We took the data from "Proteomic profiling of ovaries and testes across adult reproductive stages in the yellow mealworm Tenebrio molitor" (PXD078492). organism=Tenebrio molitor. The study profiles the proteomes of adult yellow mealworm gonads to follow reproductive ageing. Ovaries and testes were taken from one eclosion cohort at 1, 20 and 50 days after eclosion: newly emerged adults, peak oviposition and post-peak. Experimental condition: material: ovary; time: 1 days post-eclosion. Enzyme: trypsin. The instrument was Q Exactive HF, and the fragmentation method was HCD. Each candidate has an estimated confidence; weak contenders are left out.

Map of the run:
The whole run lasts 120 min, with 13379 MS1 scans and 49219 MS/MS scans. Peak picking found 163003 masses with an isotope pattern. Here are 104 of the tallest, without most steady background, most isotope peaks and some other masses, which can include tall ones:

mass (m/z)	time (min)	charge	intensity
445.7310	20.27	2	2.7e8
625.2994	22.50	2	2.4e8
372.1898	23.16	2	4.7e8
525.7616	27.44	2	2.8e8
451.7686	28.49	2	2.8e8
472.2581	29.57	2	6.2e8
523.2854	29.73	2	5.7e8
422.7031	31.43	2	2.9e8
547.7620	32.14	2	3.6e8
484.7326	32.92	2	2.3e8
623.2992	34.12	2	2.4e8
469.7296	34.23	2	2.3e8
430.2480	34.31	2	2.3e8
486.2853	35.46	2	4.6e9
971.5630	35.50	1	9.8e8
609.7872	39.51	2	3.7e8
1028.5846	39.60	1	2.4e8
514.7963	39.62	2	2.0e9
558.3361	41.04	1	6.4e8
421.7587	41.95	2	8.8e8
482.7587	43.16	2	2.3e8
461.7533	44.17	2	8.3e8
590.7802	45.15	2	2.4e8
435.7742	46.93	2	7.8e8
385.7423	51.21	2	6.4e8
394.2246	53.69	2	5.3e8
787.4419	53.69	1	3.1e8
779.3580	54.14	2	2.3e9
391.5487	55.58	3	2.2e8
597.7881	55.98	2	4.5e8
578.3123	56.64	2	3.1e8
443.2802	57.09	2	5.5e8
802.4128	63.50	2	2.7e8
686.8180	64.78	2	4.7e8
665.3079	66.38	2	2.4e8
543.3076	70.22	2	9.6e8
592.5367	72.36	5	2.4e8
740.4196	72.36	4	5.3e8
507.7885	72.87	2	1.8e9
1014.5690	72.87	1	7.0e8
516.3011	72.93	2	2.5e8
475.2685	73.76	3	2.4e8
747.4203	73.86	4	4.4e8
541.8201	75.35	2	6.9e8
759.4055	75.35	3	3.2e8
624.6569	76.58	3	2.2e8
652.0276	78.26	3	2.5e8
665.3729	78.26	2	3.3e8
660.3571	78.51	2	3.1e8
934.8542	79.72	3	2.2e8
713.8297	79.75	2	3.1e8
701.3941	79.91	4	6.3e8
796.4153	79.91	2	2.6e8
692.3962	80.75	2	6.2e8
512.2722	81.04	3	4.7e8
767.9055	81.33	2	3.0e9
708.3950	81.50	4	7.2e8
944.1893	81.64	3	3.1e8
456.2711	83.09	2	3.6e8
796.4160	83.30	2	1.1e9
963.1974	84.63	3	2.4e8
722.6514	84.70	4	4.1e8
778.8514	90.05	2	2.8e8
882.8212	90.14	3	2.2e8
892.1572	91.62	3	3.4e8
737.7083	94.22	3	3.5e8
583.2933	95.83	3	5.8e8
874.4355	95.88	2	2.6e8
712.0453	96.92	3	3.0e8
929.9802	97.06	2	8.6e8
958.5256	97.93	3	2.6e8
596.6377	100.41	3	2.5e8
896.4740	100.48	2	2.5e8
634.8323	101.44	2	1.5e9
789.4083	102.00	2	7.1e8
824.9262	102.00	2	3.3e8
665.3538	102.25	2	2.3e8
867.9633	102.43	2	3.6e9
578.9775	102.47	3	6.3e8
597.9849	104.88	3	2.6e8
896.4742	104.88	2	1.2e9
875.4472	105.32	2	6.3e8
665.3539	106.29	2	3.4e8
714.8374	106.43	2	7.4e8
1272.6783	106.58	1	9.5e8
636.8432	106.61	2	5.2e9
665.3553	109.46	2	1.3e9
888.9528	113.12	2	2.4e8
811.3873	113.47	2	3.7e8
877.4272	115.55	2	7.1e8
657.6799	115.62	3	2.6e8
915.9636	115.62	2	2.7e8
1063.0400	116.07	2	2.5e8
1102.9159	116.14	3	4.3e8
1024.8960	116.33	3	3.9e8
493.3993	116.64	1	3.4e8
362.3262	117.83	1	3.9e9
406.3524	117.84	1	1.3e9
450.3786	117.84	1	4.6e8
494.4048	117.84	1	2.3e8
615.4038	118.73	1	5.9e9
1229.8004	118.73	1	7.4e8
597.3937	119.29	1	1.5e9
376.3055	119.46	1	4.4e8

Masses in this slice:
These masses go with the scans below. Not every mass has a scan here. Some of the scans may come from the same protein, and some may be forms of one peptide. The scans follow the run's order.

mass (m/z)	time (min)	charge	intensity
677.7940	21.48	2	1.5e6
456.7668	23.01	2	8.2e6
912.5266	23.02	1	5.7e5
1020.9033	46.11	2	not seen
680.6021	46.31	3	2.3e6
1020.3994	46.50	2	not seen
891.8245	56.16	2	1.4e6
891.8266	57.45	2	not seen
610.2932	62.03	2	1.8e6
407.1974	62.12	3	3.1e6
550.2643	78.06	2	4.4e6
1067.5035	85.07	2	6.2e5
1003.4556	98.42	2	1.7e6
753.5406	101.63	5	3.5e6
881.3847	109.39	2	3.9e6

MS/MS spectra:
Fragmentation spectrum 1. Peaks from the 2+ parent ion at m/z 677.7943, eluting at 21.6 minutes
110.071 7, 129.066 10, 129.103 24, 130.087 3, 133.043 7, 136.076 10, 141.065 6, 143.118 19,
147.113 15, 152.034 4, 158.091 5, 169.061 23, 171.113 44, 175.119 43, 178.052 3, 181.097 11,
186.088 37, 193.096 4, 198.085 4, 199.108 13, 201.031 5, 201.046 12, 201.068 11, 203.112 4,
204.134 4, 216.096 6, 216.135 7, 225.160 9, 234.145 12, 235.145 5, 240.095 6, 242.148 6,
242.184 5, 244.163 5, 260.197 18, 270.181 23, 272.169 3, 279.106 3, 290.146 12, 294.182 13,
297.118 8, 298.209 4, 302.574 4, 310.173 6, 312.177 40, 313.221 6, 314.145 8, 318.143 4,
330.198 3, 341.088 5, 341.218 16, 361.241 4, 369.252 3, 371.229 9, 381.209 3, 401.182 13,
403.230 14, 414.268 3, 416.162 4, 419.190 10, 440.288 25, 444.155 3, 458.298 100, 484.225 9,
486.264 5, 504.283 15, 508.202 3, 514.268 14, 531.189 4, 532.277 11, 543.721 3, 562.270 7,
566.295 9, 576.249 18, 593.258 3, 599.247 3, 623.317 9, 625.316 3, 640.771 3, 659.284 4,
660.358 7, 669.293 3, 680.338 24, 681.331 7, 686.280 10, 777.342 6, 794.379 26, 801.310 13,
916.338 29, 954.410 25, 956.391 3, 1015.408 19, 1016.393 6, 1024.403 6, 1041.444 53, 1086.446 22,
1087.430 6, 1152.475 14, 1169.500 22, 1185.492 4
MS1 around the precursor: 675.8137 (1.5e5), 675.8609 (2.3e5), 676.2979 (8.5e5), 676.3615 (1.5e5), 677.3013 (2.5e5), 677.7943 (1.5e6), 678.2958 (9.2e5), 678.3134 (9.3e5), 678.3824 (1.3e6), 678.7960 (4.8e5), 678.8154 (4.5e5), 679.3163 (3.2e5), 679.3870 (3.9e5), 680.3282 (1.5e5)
Best match: GQQSC[+57.0215]NGGYLDR
Estimated probability: 0.99
Protein: Peptidase C1A papain C-terminal domain-containing protein (GEV33_009700, A0A8J6HE54)
Assigned peaks: [(175.119, "y1+"), (290.146, "y2+"), (403.230, "y3+"), (566.295, "y4+"), (623.317, "y5+"), (680.338, "y6+"), (794.379, "y7+"), (954.410, "y8+"), (1041.444, "y9+"), (1169.500, "y10+"), (186.088, "b2+"), (314.145, "b3+"), (401.182, "b4+"), (1152.475, "y10-NH3+"), (576.249, "y10-H2O++"), (640.771, "y11-NH3++"), (169.061, "b2-NH3+"), (297.118, "b3-NH3+"), (158.091, "a2+"), (133.043, "C(cam) immonium"), (136.076, "Y immonium")]
Likely co-fragmented peptide: VAVAVDDSDGDHR, charge 2, m/z 678.31; its peaks: b2+ 171.113, b3+ 270.181, y2+ 312.177, b4+ 341.218, b5+ 440.288, y4+ 484.225, y7+ 801.310, y8+ 916.338, y9+ 1015.408, y10+ 1086.446

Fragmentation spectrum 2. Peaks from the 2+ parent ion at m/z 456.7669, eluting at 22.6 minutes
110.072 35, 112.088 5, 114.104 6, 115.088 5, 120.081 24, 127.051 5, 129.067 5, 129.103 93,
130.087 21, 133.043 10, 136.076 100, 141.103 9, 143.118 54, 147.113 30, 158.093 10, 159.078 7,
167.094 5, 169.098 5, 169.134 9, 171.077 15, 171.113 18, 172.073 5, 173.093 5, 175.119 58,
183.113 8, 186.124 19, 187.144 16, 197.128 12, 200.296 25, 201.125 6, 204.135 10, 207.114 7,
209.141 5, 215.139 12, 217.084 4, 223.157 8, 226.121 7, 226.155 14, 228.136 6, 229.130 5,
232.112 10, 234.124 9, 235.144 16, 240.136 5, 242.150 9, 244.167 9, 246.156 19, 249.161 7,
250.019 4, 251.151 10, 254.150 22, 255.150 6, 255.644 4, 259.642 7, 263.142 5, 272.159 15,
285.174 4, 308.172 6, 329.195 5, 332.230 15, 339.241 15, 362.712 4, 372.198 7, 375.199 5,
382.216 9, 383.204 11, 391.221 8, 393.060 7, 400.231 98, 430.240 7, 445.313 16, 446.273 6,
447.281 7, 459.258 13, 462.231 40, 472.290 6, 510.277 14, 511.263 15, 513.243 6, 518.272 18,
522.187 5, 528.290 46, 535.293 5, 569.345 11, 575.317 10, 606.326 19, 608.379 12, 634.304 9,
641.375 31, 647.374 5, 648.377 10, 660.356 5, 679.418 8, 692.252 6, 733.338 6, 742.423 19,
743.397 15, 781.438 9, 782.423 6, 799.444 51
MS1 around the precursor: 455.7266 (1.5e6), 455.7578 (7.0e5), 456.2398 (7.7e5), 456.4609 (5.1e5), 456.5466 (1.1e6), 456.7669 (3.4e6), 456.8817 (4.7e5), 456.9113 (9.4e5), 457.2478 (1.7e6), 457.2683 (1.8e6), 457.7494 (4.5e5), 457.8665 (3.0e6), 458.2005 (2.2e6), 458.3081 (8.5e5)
Best match: LGTLQPQR
Estimated probability: 0.99
Protein: Peptidase C1A papain C-terminal domain-containing protein (GEV33_009700, A0A8J6HE54)
Assigned peaks: [(175.119, "y1+"), (400.231, "y3+"), (528.290, "y4+"), (641.375, "y5+"), (742.423, "y6+"), (799.444, "y7+"), (171.113, "b2+"), (272.159, "b3+"), (158.093, "y1-NH3+"), (383.204, "y3-NH3+"), (510.277, "y4-H2O+"), (511.263, "y4-NH3+"), (362.712, "y6-H2O++"), (781.438, "y7-H2O+"), (782.423, "y7-NH3+"), (391.221, "y7-H2O++"), (254.150, "b3-H2O+"), (143.118, "a2+"), (244.167, "a3+"), (112.088, "R-NH3 immonium")]

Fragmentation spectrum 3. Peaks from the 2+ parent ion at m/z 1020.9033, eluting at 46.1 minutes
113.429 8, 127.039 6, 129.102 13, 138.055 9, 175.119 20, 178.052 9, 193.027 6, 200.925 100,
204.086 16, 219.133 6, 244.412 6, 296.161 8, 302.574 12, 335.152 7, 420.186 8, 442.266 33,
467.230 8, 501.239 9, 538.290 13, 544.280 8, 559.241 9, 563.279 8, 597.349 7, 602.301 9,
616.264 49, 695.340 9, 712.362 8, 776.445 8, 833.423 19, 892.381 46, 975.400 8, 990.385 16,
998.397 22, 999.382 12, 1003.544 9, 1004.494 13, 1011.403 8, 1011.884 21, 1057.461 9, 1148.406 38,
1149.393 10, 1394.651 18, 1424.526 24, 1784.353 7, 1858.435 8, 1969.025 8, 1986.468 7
Best match: TRNEDC[+57.0215]C[+57.0215]PDFWSHC[+57.0215]R as its M+1 isotope
Estimated probability: 0.90
Protein: Peptidase C1A papain C-terminal domain-containing protein (GEV33_009700, A0A8J6HE54)
Assigned peaks: [(175.119, "y1+"), (335.152, "y2+"), (559.241, "y4+"), (892.381, "y6+"), (1424.526, "y10+"), (501.239, "b4+"), (616.264, "b5+"), (1148.406, "b9+"), (990.385, "y7-NH3+"), (1011.403, "precursor-H2O++"), (1011.884, "precursor-NH3++")]

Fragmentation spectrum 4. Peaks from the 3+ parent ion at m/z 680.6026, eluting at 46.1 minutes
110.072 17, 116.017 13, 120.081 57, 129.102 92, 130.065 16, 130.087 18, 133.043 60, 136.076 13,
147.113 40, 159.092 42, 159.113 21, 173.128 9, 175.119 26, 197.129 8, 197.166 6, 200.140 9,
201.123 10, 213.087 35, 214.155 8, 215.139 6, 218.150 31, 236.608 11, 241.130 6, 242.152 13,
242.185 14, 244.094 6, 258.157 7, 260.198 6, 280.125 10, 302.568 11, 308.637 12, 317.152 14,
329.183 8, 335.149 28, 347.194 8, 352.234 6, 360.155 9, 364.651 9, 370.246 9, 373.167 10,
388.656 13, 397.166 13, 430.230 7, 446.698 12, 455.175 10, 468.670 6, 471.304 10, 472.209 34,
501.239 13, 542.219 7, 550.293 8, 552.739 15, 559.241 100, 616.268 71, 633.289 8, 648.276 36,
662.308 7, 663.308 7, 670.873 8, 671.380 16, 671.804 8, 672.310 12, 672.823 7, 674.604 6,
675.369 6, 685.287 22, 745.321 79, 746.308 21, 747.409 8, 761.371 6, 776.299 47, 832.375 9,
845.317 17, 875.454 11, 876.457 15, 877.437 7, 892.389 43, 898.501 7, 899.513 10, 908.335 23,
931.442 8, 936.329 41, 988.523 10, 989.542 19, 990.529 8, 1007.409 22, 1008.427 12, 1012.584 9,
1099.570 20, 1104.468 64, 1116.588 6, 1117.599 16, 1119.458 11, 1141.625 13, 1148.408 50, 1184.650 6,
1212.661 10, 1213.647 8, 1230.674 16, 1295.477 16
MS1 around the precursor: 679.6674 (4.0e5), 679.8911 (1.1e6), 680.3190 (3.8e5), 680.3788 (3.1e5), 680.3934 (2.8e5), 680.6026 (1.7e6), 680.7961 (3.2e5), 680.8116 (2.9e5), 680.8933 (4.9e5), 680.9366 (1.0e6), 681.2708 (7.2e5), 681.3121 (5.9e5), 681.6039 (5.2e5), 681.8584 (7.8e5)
Best match: TRNEDC[+57.0215]C[+57.0215]PDFWSHC[+57.0215]R
Estimated probability: 0.99
Protein: Peptidase C1A papain C-terminal domain-containing protein (GEV33_009700, A0A8J6HE54)
Assigned peaks: [(175.119, "y1+"), (335.149, "y2+"), (472.209, "y3+"), (236.608, "y3++"), (559.241, "y4+"), (280.125, "y4++"), (745.321, "y5+"), (373.167, "y5++"), (892.389, "y6+"), (446.698, "y6++"), (1007.409, "y7+"), (1104.468, "y8+"), (552.739, "y8++"), (258.157, "b2+"), (501.239, "b4+"), (616.268, "b5+"), (308.637, "b5++"), (776.299, "b6+"), (388.656, "b6++"), (936.329, "b7+"), (468.670, "b7++"), (1148.408, "b9+"), (1295.477, "b10+"), (542.219, "y4-NH3+"), (364.651, "y5-NH3++"), (241.130, "b2-NH3+"), (908.335, "a7+"), (674.604, "precursor-H2O+++"), (213.087, "internal PD"), (244.094, "internal NE"), (360.155, "internal PDF"), (110.072, "H immonium"), (120.081, "F immonium"), (133.043, "C(cam) immonium"), (159.092, "W immonium")]
Likely co-fragmented peptide: KLQLEATNIEAK, charge 2, m/z 679.39; its peaks: y1+ 147.113, y2+ 218.150, b2+ 242.185, y3+ 347.194, b3+ 370.246, y6+ 675.369, b8+ 898.501, y10+ 1116.588

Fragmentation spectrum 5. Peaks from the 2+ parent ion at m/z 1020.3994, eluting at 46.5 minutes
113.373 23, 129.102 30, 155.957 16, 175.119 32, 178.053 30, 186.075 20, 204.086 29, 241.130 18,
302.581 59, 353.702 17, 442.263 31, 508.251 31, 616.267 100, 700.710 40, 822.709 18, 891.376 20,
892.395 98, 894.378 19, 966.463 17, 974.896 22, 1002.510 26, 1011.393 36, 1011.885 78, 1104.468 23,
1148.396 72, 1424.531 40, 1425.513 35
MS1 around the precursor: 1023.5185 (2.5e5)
Same neutral mass as scan 4, at another charge and at about the same time. Shared peaks include that scan's b5+, b9+, y1+, y6+ and y8+.
Best match: TRNEDC[+57.0215]C[+57.0215]PDFWSHC[+57.0215]R
Estimated probability: 0.90
Protein: Peptidase C1A papain C-terminal domain-containing protein (GEV33_009700, A0A8J6HE54)
Assigned peaks: [(175.119, "y1+"), (892.395, "y6+"), (1104.468, "y8+"), (1424.531, "y10+"), (616.267, "b5+"), (1148.396, "b9+"), (241.130, "b2-NH3+"), (1011.393, "precursor-H2O++"), (1011.885, "precursor-NH3++")]

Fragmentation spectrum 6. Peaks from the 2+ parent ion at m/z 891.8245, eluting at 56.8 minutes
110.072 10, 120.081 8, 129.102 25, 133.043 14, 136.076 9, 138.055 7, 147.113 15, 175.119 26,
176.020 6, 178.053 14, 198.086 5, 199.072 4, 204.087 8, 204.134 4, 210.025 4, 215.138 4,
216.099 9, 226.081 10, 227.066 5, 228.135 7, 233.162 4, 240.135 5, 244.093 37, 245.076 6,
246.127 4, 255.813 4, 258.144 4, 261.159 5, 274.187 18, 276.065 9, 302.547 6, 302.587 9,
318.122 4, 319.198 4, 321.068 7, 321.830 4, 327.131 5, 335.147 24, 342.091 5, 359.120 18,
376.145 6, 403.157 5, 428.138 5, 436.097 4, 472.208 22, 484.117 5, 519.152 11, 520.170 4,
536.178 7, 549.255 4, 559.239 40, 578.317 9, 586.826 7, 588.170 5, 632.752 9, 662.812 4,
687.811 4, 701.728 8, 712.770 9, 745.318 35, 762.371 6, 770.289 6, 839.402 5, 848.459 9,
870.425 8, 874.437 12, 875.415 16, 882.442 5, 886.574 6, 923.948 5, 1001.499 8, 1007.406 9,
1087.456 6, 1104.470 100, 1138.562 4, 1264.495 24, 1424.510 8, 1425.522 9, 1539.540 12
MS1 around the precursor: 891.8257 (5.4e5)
Against scan 5, this peptide measures about 257.15 Da lighter. Shared peaks include that scan's y1+, y8+ and y10+. Moved by the same mass: scan 5's b5+ to 359.120 (b3+ here).
Best match: NEDC[+57.0215]C[+57.0215]PDFWSHC[+57.0215]R
Estimated probability: 0.99
Protein: Peptidase C1A papain C-terminal domain-containing protein (GEV33_009700, A0A8J6HE54)
Assigned peaks: [(175.119, "y1+"), (335.147, "y2+"), (472.208, "y3+"), (559.239, "y4+"), (745.318, "y5+"), (1007.406, "y7+"), (1104.470, "y8+"), (1264.495, "y9+"), (632.752, "y9++"), (1424.510, "y10+"), (712.770, "y10++"), (1539.540, "y11+"), (770.289, "y11++"), (244.093, "b2+"), (359.120, "b3+"), (519.152, "b4+"), (318.122, "y2-NH3+"), (1087.456, "y8-NH3+"), (226.081, "b2-H2O+"), (227.066, "b2-NH3+"), (342.091, "b3-NH3+"), (216.099, "a2+"), (245.076, "internal ED"), (276.065, "internal DC[+57.0215]"), (321.068, "internal C[+57.0215]C[+57.0215]"), (436.097, "internal DC[+57.0215]C[+57.0215]"), (110.072, "H immonium"), (120.081, "F immonium"), (133.043, "C(cam) immonium"), (1425.522, "y10+ iso1")]

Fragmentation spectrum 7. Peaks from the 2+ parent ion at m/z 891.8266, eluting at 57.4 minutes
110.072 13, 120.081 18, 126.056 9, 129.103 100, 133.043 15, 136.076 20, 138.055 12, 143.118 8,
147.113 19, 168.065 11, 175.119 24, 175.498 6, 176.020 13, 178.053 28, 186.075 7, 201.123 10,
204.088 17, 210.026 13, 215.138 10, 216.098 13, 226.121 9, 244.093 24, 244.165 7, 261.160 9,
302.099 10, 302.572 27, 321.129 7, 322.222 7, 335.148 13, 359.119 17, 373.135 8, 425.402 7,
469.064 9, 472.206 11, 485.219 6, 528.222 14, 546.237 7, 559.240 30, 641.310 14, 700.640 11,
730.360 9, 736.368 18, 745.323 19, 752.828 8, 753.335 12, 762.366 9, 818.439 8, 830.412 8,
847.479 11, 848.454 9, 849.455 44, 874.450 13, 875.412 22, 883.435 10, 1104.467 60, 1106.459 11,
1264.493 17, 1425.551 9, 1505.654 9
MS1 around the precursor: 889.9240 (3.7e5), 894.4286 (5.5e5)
The same precursor as scan 6. The peaks in common include scan 6's b3+, y1+, y2+, y3+, y4+, y5+, y8+ and y9+.
Best match: NEDC[+57.0215]C[+57.0215]PDFWSHC[+57.0215]R
Estimated probability: 0.99
Protein: Peptidase C1A papain C-terminal domain-containing protein (GEV33_009700, A0A8J6HE54)
Assigned peaks: [(175.119, "y1+"), (335.148, "y2+"), (472.206, "y3+"), (559.240, "y4+"), (745.323, "y5+"), (1104.467, "y8+"), (1264.493, "y9+"), (244.093, "b2+"), (359.119, "b3+"), (216.098, "a2+"), (546.237, "internal PDFW"), (110.072, "H immonium"), (120.081, "F immonium"), (133.043, "C(cam) immonium")]

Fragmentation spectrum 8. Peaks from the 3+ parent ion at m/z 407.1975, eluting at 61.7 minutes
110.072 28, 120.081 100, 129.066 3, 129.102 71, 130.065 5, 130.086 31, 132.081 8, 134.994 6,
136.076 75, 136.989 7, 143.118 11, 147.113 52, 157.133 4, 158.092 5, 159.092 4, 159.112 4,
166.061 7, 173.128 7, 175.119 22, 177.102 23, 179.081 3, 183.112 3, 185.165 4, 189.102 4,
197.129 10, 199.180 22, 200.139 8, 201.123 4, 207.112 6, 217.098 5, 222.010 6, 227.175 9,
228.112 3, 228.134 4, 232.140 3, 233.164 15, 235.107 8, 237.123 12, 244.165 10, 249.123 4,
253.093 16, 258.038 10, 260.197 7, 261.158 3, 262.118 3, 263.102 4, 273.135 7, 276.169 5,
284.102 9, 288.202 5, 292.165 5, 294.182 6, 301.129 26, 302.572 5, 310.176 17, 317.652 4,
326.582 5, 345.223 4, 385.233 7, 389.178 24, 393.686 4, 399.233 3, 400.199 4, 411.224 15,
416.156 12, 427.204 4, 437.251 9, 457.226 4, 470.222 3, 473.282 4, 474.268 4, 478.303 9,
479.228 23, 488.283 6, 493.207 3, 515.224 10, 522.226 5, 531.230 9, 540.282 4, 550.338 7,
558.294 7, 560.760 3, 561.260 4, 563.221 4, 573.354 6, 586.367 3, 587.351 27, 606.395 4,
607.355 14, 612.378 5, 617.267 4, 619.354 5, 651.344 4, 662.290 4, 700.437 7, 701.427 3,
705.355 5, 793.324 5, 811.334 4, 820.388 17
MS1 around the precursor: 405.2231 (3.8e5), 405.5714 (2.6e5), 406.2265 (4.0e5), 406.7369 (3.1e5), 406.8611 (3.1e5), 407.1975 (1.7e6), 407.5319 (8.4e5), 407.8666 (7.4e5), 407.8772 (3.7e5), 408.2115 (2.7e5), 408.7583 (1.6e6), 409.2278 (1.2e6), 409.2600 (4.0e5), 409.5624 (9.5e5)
Best match: VYHDFFTYK
Estimated probability: 0.99
Protein: Peptidase C1A papain C-terminal domain-containing protein (GEV33_009700, A0A8J6HE54)
Assigned peaks: [(147.113, "y1+"), (310.176, "y2+"), (411.224, "y3+"), (558.294, "y4+"), (705.355, "y5+"), (820.388, "y6+"), (479.228, "y7++"), (560.760, "y8++"), (400.199, "b3+"), (515.224, "b4+"), (662.290, "b5+"), (129.102, "y1-H2O+"), (130.086, "y1-NH3+"), (292.165, "y2-H2O+"), (540.282, "y4-H2O+"), (470.222, "y7-H2O++"), (416.156, "internal YHD"), (563.221, "internal YHDF"), (110.072, "H immonium"), (120.081, "F immonium"), (136.076, "Y immonium"), (561.260, "y8++ iso1")]

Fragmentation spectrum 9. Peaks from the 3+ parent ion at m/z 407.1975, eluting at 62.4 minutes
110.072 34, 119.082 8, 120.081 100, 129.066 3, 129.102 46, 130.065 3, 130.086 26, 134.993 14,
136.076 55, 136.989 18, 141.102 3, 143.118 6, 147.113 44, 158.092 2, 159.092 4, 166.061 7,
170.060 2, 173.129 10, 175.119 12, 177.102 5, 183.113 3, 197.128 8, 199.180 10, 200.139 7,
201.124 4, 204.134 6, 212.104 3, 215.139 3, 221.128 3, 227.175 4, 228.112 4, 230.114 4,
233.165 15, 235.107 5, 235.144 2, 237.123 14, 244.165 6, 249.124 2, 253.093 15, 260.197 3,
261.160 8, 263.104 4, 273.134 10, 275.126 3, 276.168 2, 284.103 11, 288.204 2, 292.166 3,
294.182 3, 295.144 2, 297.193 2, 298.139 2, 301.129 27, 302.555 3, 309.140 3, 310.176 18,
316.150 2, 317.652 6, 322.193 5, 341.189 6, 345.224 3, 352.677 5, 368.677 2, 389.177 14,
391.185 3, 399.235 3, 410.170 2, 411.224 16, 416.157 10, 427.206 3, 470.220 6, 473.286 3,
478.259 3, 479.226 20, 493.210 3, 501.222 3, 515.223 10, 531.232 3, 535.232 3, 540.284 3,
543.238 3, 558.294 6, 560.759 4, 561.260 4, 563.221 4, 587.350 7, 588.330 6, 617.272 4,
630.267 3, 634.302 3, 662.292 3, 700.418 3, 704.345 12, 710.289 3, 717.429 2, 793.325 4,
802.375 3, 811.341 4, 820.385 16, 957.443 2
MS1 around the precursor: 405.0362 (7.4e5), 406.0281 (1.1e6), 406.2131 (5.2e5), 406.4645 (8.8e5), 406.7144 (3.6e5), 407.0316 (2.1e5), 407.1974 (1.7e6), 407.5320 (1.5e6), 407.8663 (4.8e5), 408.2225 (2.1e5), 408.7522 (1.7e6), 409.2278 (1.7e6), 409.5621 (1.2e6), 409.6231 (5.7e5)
The same precursor as scan 8. The peaks in common include scan 8's b5+, y1+, y2+, y3+, y4+, y6+, y7++ and y8++.
Best match: VYHDFFTYK
Estimated probability: 0.99
Protein: Peptidase C1A papain C-terminal domain-containing protein (GEV33_009700, A0A8J6HE54)
Assigned peaks: [(147.113, "y1+"), (310.176, "y2+"), (411.224, "y3+"), (558.294, "y4+"), (820.385, "y6+"), (957.443, "y7+"), (479.226, "y7++"), (560.759, "y8++"), (515.223, "b4+"), (662.292, "b5+"), (129.102, "y1-H2O+"), (130.086, "y1-NH3+"), (292.166, "y2-H2O+"), (540.284, "y4-H2O+"), (802.375, "y6-H2O+"), (470.220, "y7-H2O++"), (235.144, "a2+"), (634.302, "a5+"), (221.128, "internal FT-CO"), (235.107, "internal DF-CO"), (249.124, "internal FT"), (253.093, "internal HD"), (263.104, "internal DF"), (273.134, "internal YH-CO"), (295.144, "internal FF"), (301.129, "internal YH"), (410.170, "internal DFF"), (416.157, "internal YHD"), (563.221, "internal YHDF"), (110.072, "H immonium"), (120.081, "F immonium"), (136.076, "Y immonium"), (561.260, "y8++ iso1")]

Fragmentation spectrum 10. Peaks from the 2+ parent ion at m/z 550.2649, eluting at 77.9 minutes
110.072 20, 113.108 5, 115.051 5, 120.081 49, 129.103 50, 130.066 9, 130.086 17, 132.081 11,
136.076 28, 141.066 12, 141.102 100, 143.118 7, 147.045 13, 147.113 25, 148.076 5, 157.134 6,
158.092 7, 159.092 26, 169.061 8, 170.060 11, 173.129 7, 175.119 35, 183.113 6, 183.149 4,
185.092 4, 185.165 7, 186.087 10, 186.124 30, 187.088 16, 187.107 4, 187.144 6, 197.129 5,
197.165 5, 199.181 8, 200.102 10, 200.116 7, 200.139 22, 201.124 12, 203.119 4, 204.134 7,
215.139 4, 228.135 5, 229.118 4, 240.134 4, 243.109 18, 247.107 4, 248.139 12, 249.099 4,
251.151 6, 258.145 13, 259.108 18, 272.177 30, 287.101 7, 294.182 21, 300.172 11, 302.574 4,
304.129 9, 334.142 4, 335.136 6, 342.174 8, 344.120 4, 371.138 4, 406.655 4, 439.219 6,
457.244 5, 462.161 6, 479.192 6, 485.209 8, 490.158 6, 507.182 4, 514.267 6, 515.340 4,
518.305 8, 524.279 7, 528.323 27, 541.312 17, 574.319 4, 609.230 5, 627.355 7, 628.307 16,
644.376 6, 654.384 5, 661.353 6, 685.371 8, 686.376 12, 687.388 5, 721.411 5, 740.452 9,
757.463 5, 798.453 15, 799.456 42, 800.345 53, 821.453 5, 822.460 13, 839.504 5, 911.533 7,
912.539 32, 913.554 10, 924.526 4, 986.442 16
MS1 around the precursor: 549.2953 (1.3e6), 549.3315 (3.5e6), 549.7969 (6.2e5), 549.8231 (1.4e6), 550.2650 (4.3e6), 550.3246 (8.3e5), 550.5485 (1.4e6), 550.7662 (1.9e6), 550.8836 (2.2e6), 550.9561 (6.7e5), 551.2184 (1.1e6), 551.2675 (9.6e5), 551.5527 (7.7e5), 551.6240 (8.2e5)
Best match: LWGDNGYFK
Estimated probability: 0.99
Protein: Peptidase C1A papain C-terminal domain-containing protein (GEV33_009700, A0A8J6HE54)
Assigned peaks: [(147.113, "y1+"), (294.182, "y2+"), (457.244, "y3+"), (514.267, "y4+"), (628.307, "y5+"), (986.442, "y8+"), (300.172, "b2+"), (129.103, "y1-H2O+"), (130.086, "y1-NH3+"), (485.209, "y8-NH3++"), (272.177, "a2+"), (287.101, "internal GDN"), (335.136, "internal NGY"), (344.120, "internal GDNG"), (120.081, "F immonium"), (136.076, "Y immonium"), (159.092, "W immonium")]

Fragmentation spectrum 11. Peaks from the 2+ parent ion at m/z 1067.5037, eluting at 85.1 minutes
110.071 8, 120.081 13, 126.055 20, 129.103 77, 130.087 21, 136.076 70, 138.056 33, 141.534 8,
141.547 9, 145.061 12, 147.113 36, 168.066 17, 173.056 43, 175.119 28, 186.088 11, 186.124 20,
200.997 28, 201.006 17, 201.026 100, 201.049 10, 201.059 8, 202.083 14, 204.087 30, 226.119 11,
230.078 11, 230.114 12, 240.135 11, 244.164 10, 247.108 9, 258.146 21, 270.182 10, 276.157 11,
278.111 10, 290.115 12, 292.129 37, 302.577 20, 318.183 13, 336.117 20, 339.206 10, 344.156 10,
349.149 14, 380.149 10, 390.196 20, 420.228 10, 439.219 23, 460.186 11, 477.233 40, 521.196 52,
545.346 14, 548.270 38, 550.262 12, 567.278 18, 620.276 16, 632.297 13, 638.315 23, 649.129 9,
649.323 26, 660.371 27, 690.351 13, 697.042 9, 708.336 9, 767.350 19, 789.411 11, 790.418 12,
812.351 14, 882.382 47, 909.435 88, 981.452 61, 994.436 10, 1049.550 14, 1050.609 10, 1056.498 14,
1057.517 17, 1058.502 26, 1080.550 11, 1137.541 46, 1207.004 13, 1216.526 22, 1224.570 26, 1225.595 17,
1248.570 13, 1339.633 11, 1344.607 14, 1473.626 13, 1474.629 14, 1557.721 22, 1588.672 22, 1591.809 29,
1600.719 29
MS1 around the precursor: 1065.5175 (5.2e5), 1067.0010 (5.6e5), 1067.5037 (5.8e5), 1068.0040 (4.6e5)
Best match: KFGLVDEQC[+57.0215]FPYTASNEK as its M+1 isotope
Estimated probability: 0.99
Protein: Peptidase C1A papain C-terminal domain-containing protein (GEV33_009700, A0A8J6HE54)
Assigned peaks: [(147.113, "y1+"), (276.157, "y2+"), (390.196, "y3+"), (477.233, "y4+"), (548.270, "y5+"), (649.323, "y6+"), (909.435, "y8+"), (1056.498, "y9+"), (1216.526, "y10+"), (1344.607, "y11+"), (1473.626, "y12+"), (1588.672, "y13+"), (545.346, "b5+"), (660.371, "b6+"), (789.411, "b7+"), (1224.570, "b10+"), (129.103, "y1-H2O+"), (130.087, "y1-NH3+"), (258.146, "y2-H2O+"), (632.297, "y6-NH3+"), (994.436, "y17-NH3++"), (1058.502, "precursor-NH3++"), (270.182, "internal GLV"), (318.183, "internal FGL"), (120.081, "F immonium"), (136.076, "Y immonium"), (790.418, "b7+ iso1"), (1474.629, "y12+ iso1")]

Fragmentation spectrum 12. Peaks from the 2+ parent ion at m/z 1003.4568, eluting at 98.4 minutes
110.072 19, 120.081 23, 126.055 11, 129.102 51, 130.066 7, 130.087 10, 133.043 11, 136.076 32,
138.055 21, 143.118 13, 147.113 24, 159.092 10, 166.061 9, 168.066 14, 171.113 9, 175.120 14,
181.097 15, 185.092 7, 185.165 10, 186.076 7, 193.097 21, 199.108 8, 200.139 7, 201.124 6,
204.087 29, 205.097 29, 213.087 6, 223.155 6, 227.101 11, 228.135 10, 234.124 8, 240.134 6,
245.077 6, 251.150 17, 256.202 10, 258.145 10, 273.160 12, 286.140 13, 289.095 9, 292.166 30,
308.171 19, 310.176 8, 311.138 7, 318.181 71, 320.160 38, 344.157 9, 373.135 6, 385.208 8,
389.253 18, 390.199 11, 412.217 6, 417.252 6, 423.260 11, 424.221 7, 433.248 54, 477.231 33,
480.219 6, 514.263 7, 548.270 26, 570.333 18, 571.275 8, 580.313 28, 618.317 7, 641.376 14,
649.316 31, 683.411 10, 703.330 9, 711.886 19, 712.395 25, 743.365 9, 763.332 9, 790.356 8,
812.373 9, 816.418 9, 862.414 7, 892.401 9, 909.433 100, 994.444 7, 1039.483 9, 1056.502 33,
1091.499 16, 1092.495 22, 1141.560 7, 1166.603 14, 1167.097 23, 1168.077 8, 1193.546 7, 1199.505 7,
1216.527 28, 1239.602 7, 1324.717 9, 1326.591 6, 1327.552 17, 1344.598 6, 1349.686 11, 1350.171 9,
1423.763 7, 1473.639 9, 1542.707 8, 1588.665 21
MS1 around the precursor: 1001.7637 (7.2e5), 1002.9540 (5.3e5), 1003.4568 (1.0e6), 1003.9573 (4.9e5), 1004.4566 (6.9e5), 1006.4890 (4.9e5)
Best match: FGLVDEQC[+57.0215]FPYTASNEK as its M+1 isotope
Estimated probability: 0.99
Protein: Peptidase C1A papain C-terminal domain-containing protein (GEV33_009700, A0A8J6HE54)
Assigned peaks: [(147.113, "y1+"), (390.199, "y3+"), (477.231, "y4+"), (548.270, "y5+"), (649.316, "y6+"), (812.373, "y7+"), (909.433, "y8+"), (1056.502, "y9+"), (1216.527, "y10+"), (1344.598, "y11+"), (1473.639, "y12+"), (1588.665, "y13+"), (205.097, "b2+"), (318.181, "b3+"), (417.252, "b4+"), (1193.546, "b10+"), (129.102, "y1-H2O+"), (130.087, "y1-NH3+"), (258.145, "y2-H2O+"), (892.401, "y8-NH3+"), (1039.483, "y9-NH3+"), (1199.505, "y10-NH3+"), (1326.591, "y11-H2O+"), (1327.552, "y11-NH3+"), (514.263, "b5-H2O+"), (389.253, "a4+"), (994.444, "precursor-NH3++"), (373.135, "internal DEQ"), (385.208, "internal GLVD"), (120.081, "F immonium"), (133.043, "C(cam) immonium"), (136.076, "Y immonium")]

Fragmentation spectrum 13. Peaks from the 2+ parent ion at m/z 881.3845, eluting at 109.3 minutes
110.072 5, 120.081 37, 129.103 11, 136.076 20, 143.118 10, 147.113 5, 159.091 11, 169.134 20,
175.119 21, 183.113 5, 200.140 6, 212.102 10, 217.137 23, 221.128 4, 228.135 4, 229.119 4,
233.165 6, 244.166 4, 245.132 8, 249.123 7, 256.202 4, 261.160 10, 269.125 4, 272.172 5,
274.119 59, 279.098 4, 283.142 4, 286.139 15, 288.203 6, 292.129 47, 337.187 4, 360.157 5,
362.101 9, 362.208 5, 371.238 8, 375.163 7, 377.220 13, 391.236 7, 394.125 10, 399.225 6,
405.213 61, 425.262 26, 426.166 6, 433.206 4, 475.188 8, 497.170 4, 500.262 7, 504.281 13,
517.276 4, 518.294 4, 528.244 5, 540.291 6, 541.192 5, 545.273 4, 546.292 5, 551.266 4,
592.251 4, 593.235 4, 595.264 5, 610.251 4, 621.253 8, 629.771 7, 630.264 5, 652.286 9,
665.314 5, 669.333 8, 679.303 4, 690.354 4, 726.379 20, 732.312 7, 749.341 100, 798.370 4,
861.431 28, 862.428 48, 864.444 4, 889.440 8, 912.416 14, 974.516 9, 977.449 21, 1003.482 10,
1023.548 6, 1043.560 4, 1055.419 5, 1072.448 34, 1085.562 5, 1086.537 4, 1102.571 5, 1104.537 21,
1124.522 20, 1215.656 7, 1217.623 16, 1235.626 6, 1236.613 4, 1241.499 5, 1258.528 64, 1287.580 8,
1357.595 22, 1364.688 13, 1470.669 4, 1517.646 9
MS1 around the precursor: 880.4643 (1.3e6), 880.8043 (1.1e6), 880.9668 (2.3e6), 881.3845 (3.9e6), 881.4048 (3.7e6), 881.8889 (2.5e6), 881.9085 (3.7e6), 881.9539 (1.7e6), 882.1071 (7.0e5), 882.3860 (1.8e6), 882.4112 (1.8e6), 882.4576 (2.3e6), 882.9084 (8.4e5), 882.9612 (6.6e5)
Best match: LMDDYFDLPGPYC[+57.0215]R
Estimated probability: 0.99
Protein: Peptidase C1A papain C-terminal domain-containing protein (GEV33_009700, A0A8J6HE54)
Assigned peaks: [(175.119, "y1+"), (595.264, "y4+"), (652.286, "y5+"), (749.341, "y6+"), (862.428, "y7+"), (977.449, "y8+"), (1124.522, "y9+"), (1287.580, "y10+"), (1517.646, "y12+"), (245.132, "b2+"), (360.157, "b3+"), (475.188, "b4+"), (732.312, "y6-NH3+"), (217.137, "a2+"), (362.101, "internal MDD"), (394.125, "internal DDY"), (426.166, "internal DYF"), (541.192, "internal DDYF"), (120.081, "F immonium"), (136.076, "Y immonium")]

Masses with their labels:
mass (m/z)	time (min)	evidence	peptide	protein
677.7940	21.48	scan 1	GQQSC[+57.0215]NGGYLDR	Peptidase C1A papain C-terminal domain-containing protein (A0A8J6HE54)
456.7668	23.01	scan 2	LGTLQPQR	Peptidase C1A papain C-terminal domain-containing protein (A0A8J6HE54)
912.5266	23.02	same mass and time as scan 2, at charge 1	LGTLQPQR	Peptidase C1A papain C-terminal domain-containing protein (A0A8J6HE54)
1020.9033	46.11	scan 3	TRNEDC[+57.0215]C[+57.0215]PDFWSHC[+57.0215]R as its M+1 isotope	Peptidase C1A papain C-terminal domain-containing protein (A0A8J6HE54)
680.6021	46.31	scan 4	TRNEDC[+57.0215]C[+57.0215]PDFWSHC[+57.0215]R	Peptidase C1A papain C-terminal domain-containing protein (A0A8J6HE54)
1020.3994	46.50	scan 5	TRNEDC[+57.0215]C[+57.0215]PDFWSHC[+57.0215]R	Peptidase C1A papain C-terminal domain-containing protein (A0A8J6HE54)
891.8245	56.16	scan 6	NEDC[+57.0215]C[+57.0215]PDFWSHC[+57.0215]R	Peptidase C1A papain C-terminal domain-containing protein (A0A8J6HE54)
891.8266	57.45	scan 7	NEDC[+57.0215]C[+57.0215]PDFWSHC[+57.0215]R	Peptidase C1A papain C-terminal domain-containing protein (A0A8J6HE54)
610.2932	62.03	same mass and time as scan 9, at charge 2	VYHDFFTYK	Peptidase C1A papain C-terminal domain-containing protein (A0A8J6HE54)
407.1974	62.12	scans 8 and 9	VYHDFFTYK	Peptidase C1A papain C-terminal domain-containing protein (A0A8J6HE54)
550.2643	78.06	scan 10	LWGDNGYFK	Peptidase C1A papain C-terminal domain-containing protein (A0A8J6HE54)
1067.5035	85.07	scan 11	KFGLVDEQC[+57.0215]FPYTASNEK as its M+1 isotope	Peptidase C1A papain C-terminal domain-containing protein (A0A8J6HE54)
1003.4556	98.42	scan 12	FGLVDEQC[+57.0215]FPYTASNEK as its M+1 isotope	Peptidase C1A papain C-terminal domain-containing protein (A0A8J6HE54)
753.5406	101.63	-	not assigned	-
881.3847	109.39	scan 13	LMDDYFDLPGPYC[+57.0215]R	Peptidase C1A papain C-terminal domain-containing protein (A0A8J6HE54)

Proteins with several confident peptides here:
- Scans 1, 2, 3, 4, 5, 6, 7, 8, 9, 10, 11, 12 and 13: 9 peptides of Peptidase C1A papain C-terminal domain-containing protein (GEV33_009700, A0A8J6HE54). These scans cover residues 22-35, 93-107, 198-205, 285-296, 303-320, 376-384 and 431-439 of its 1116 residues.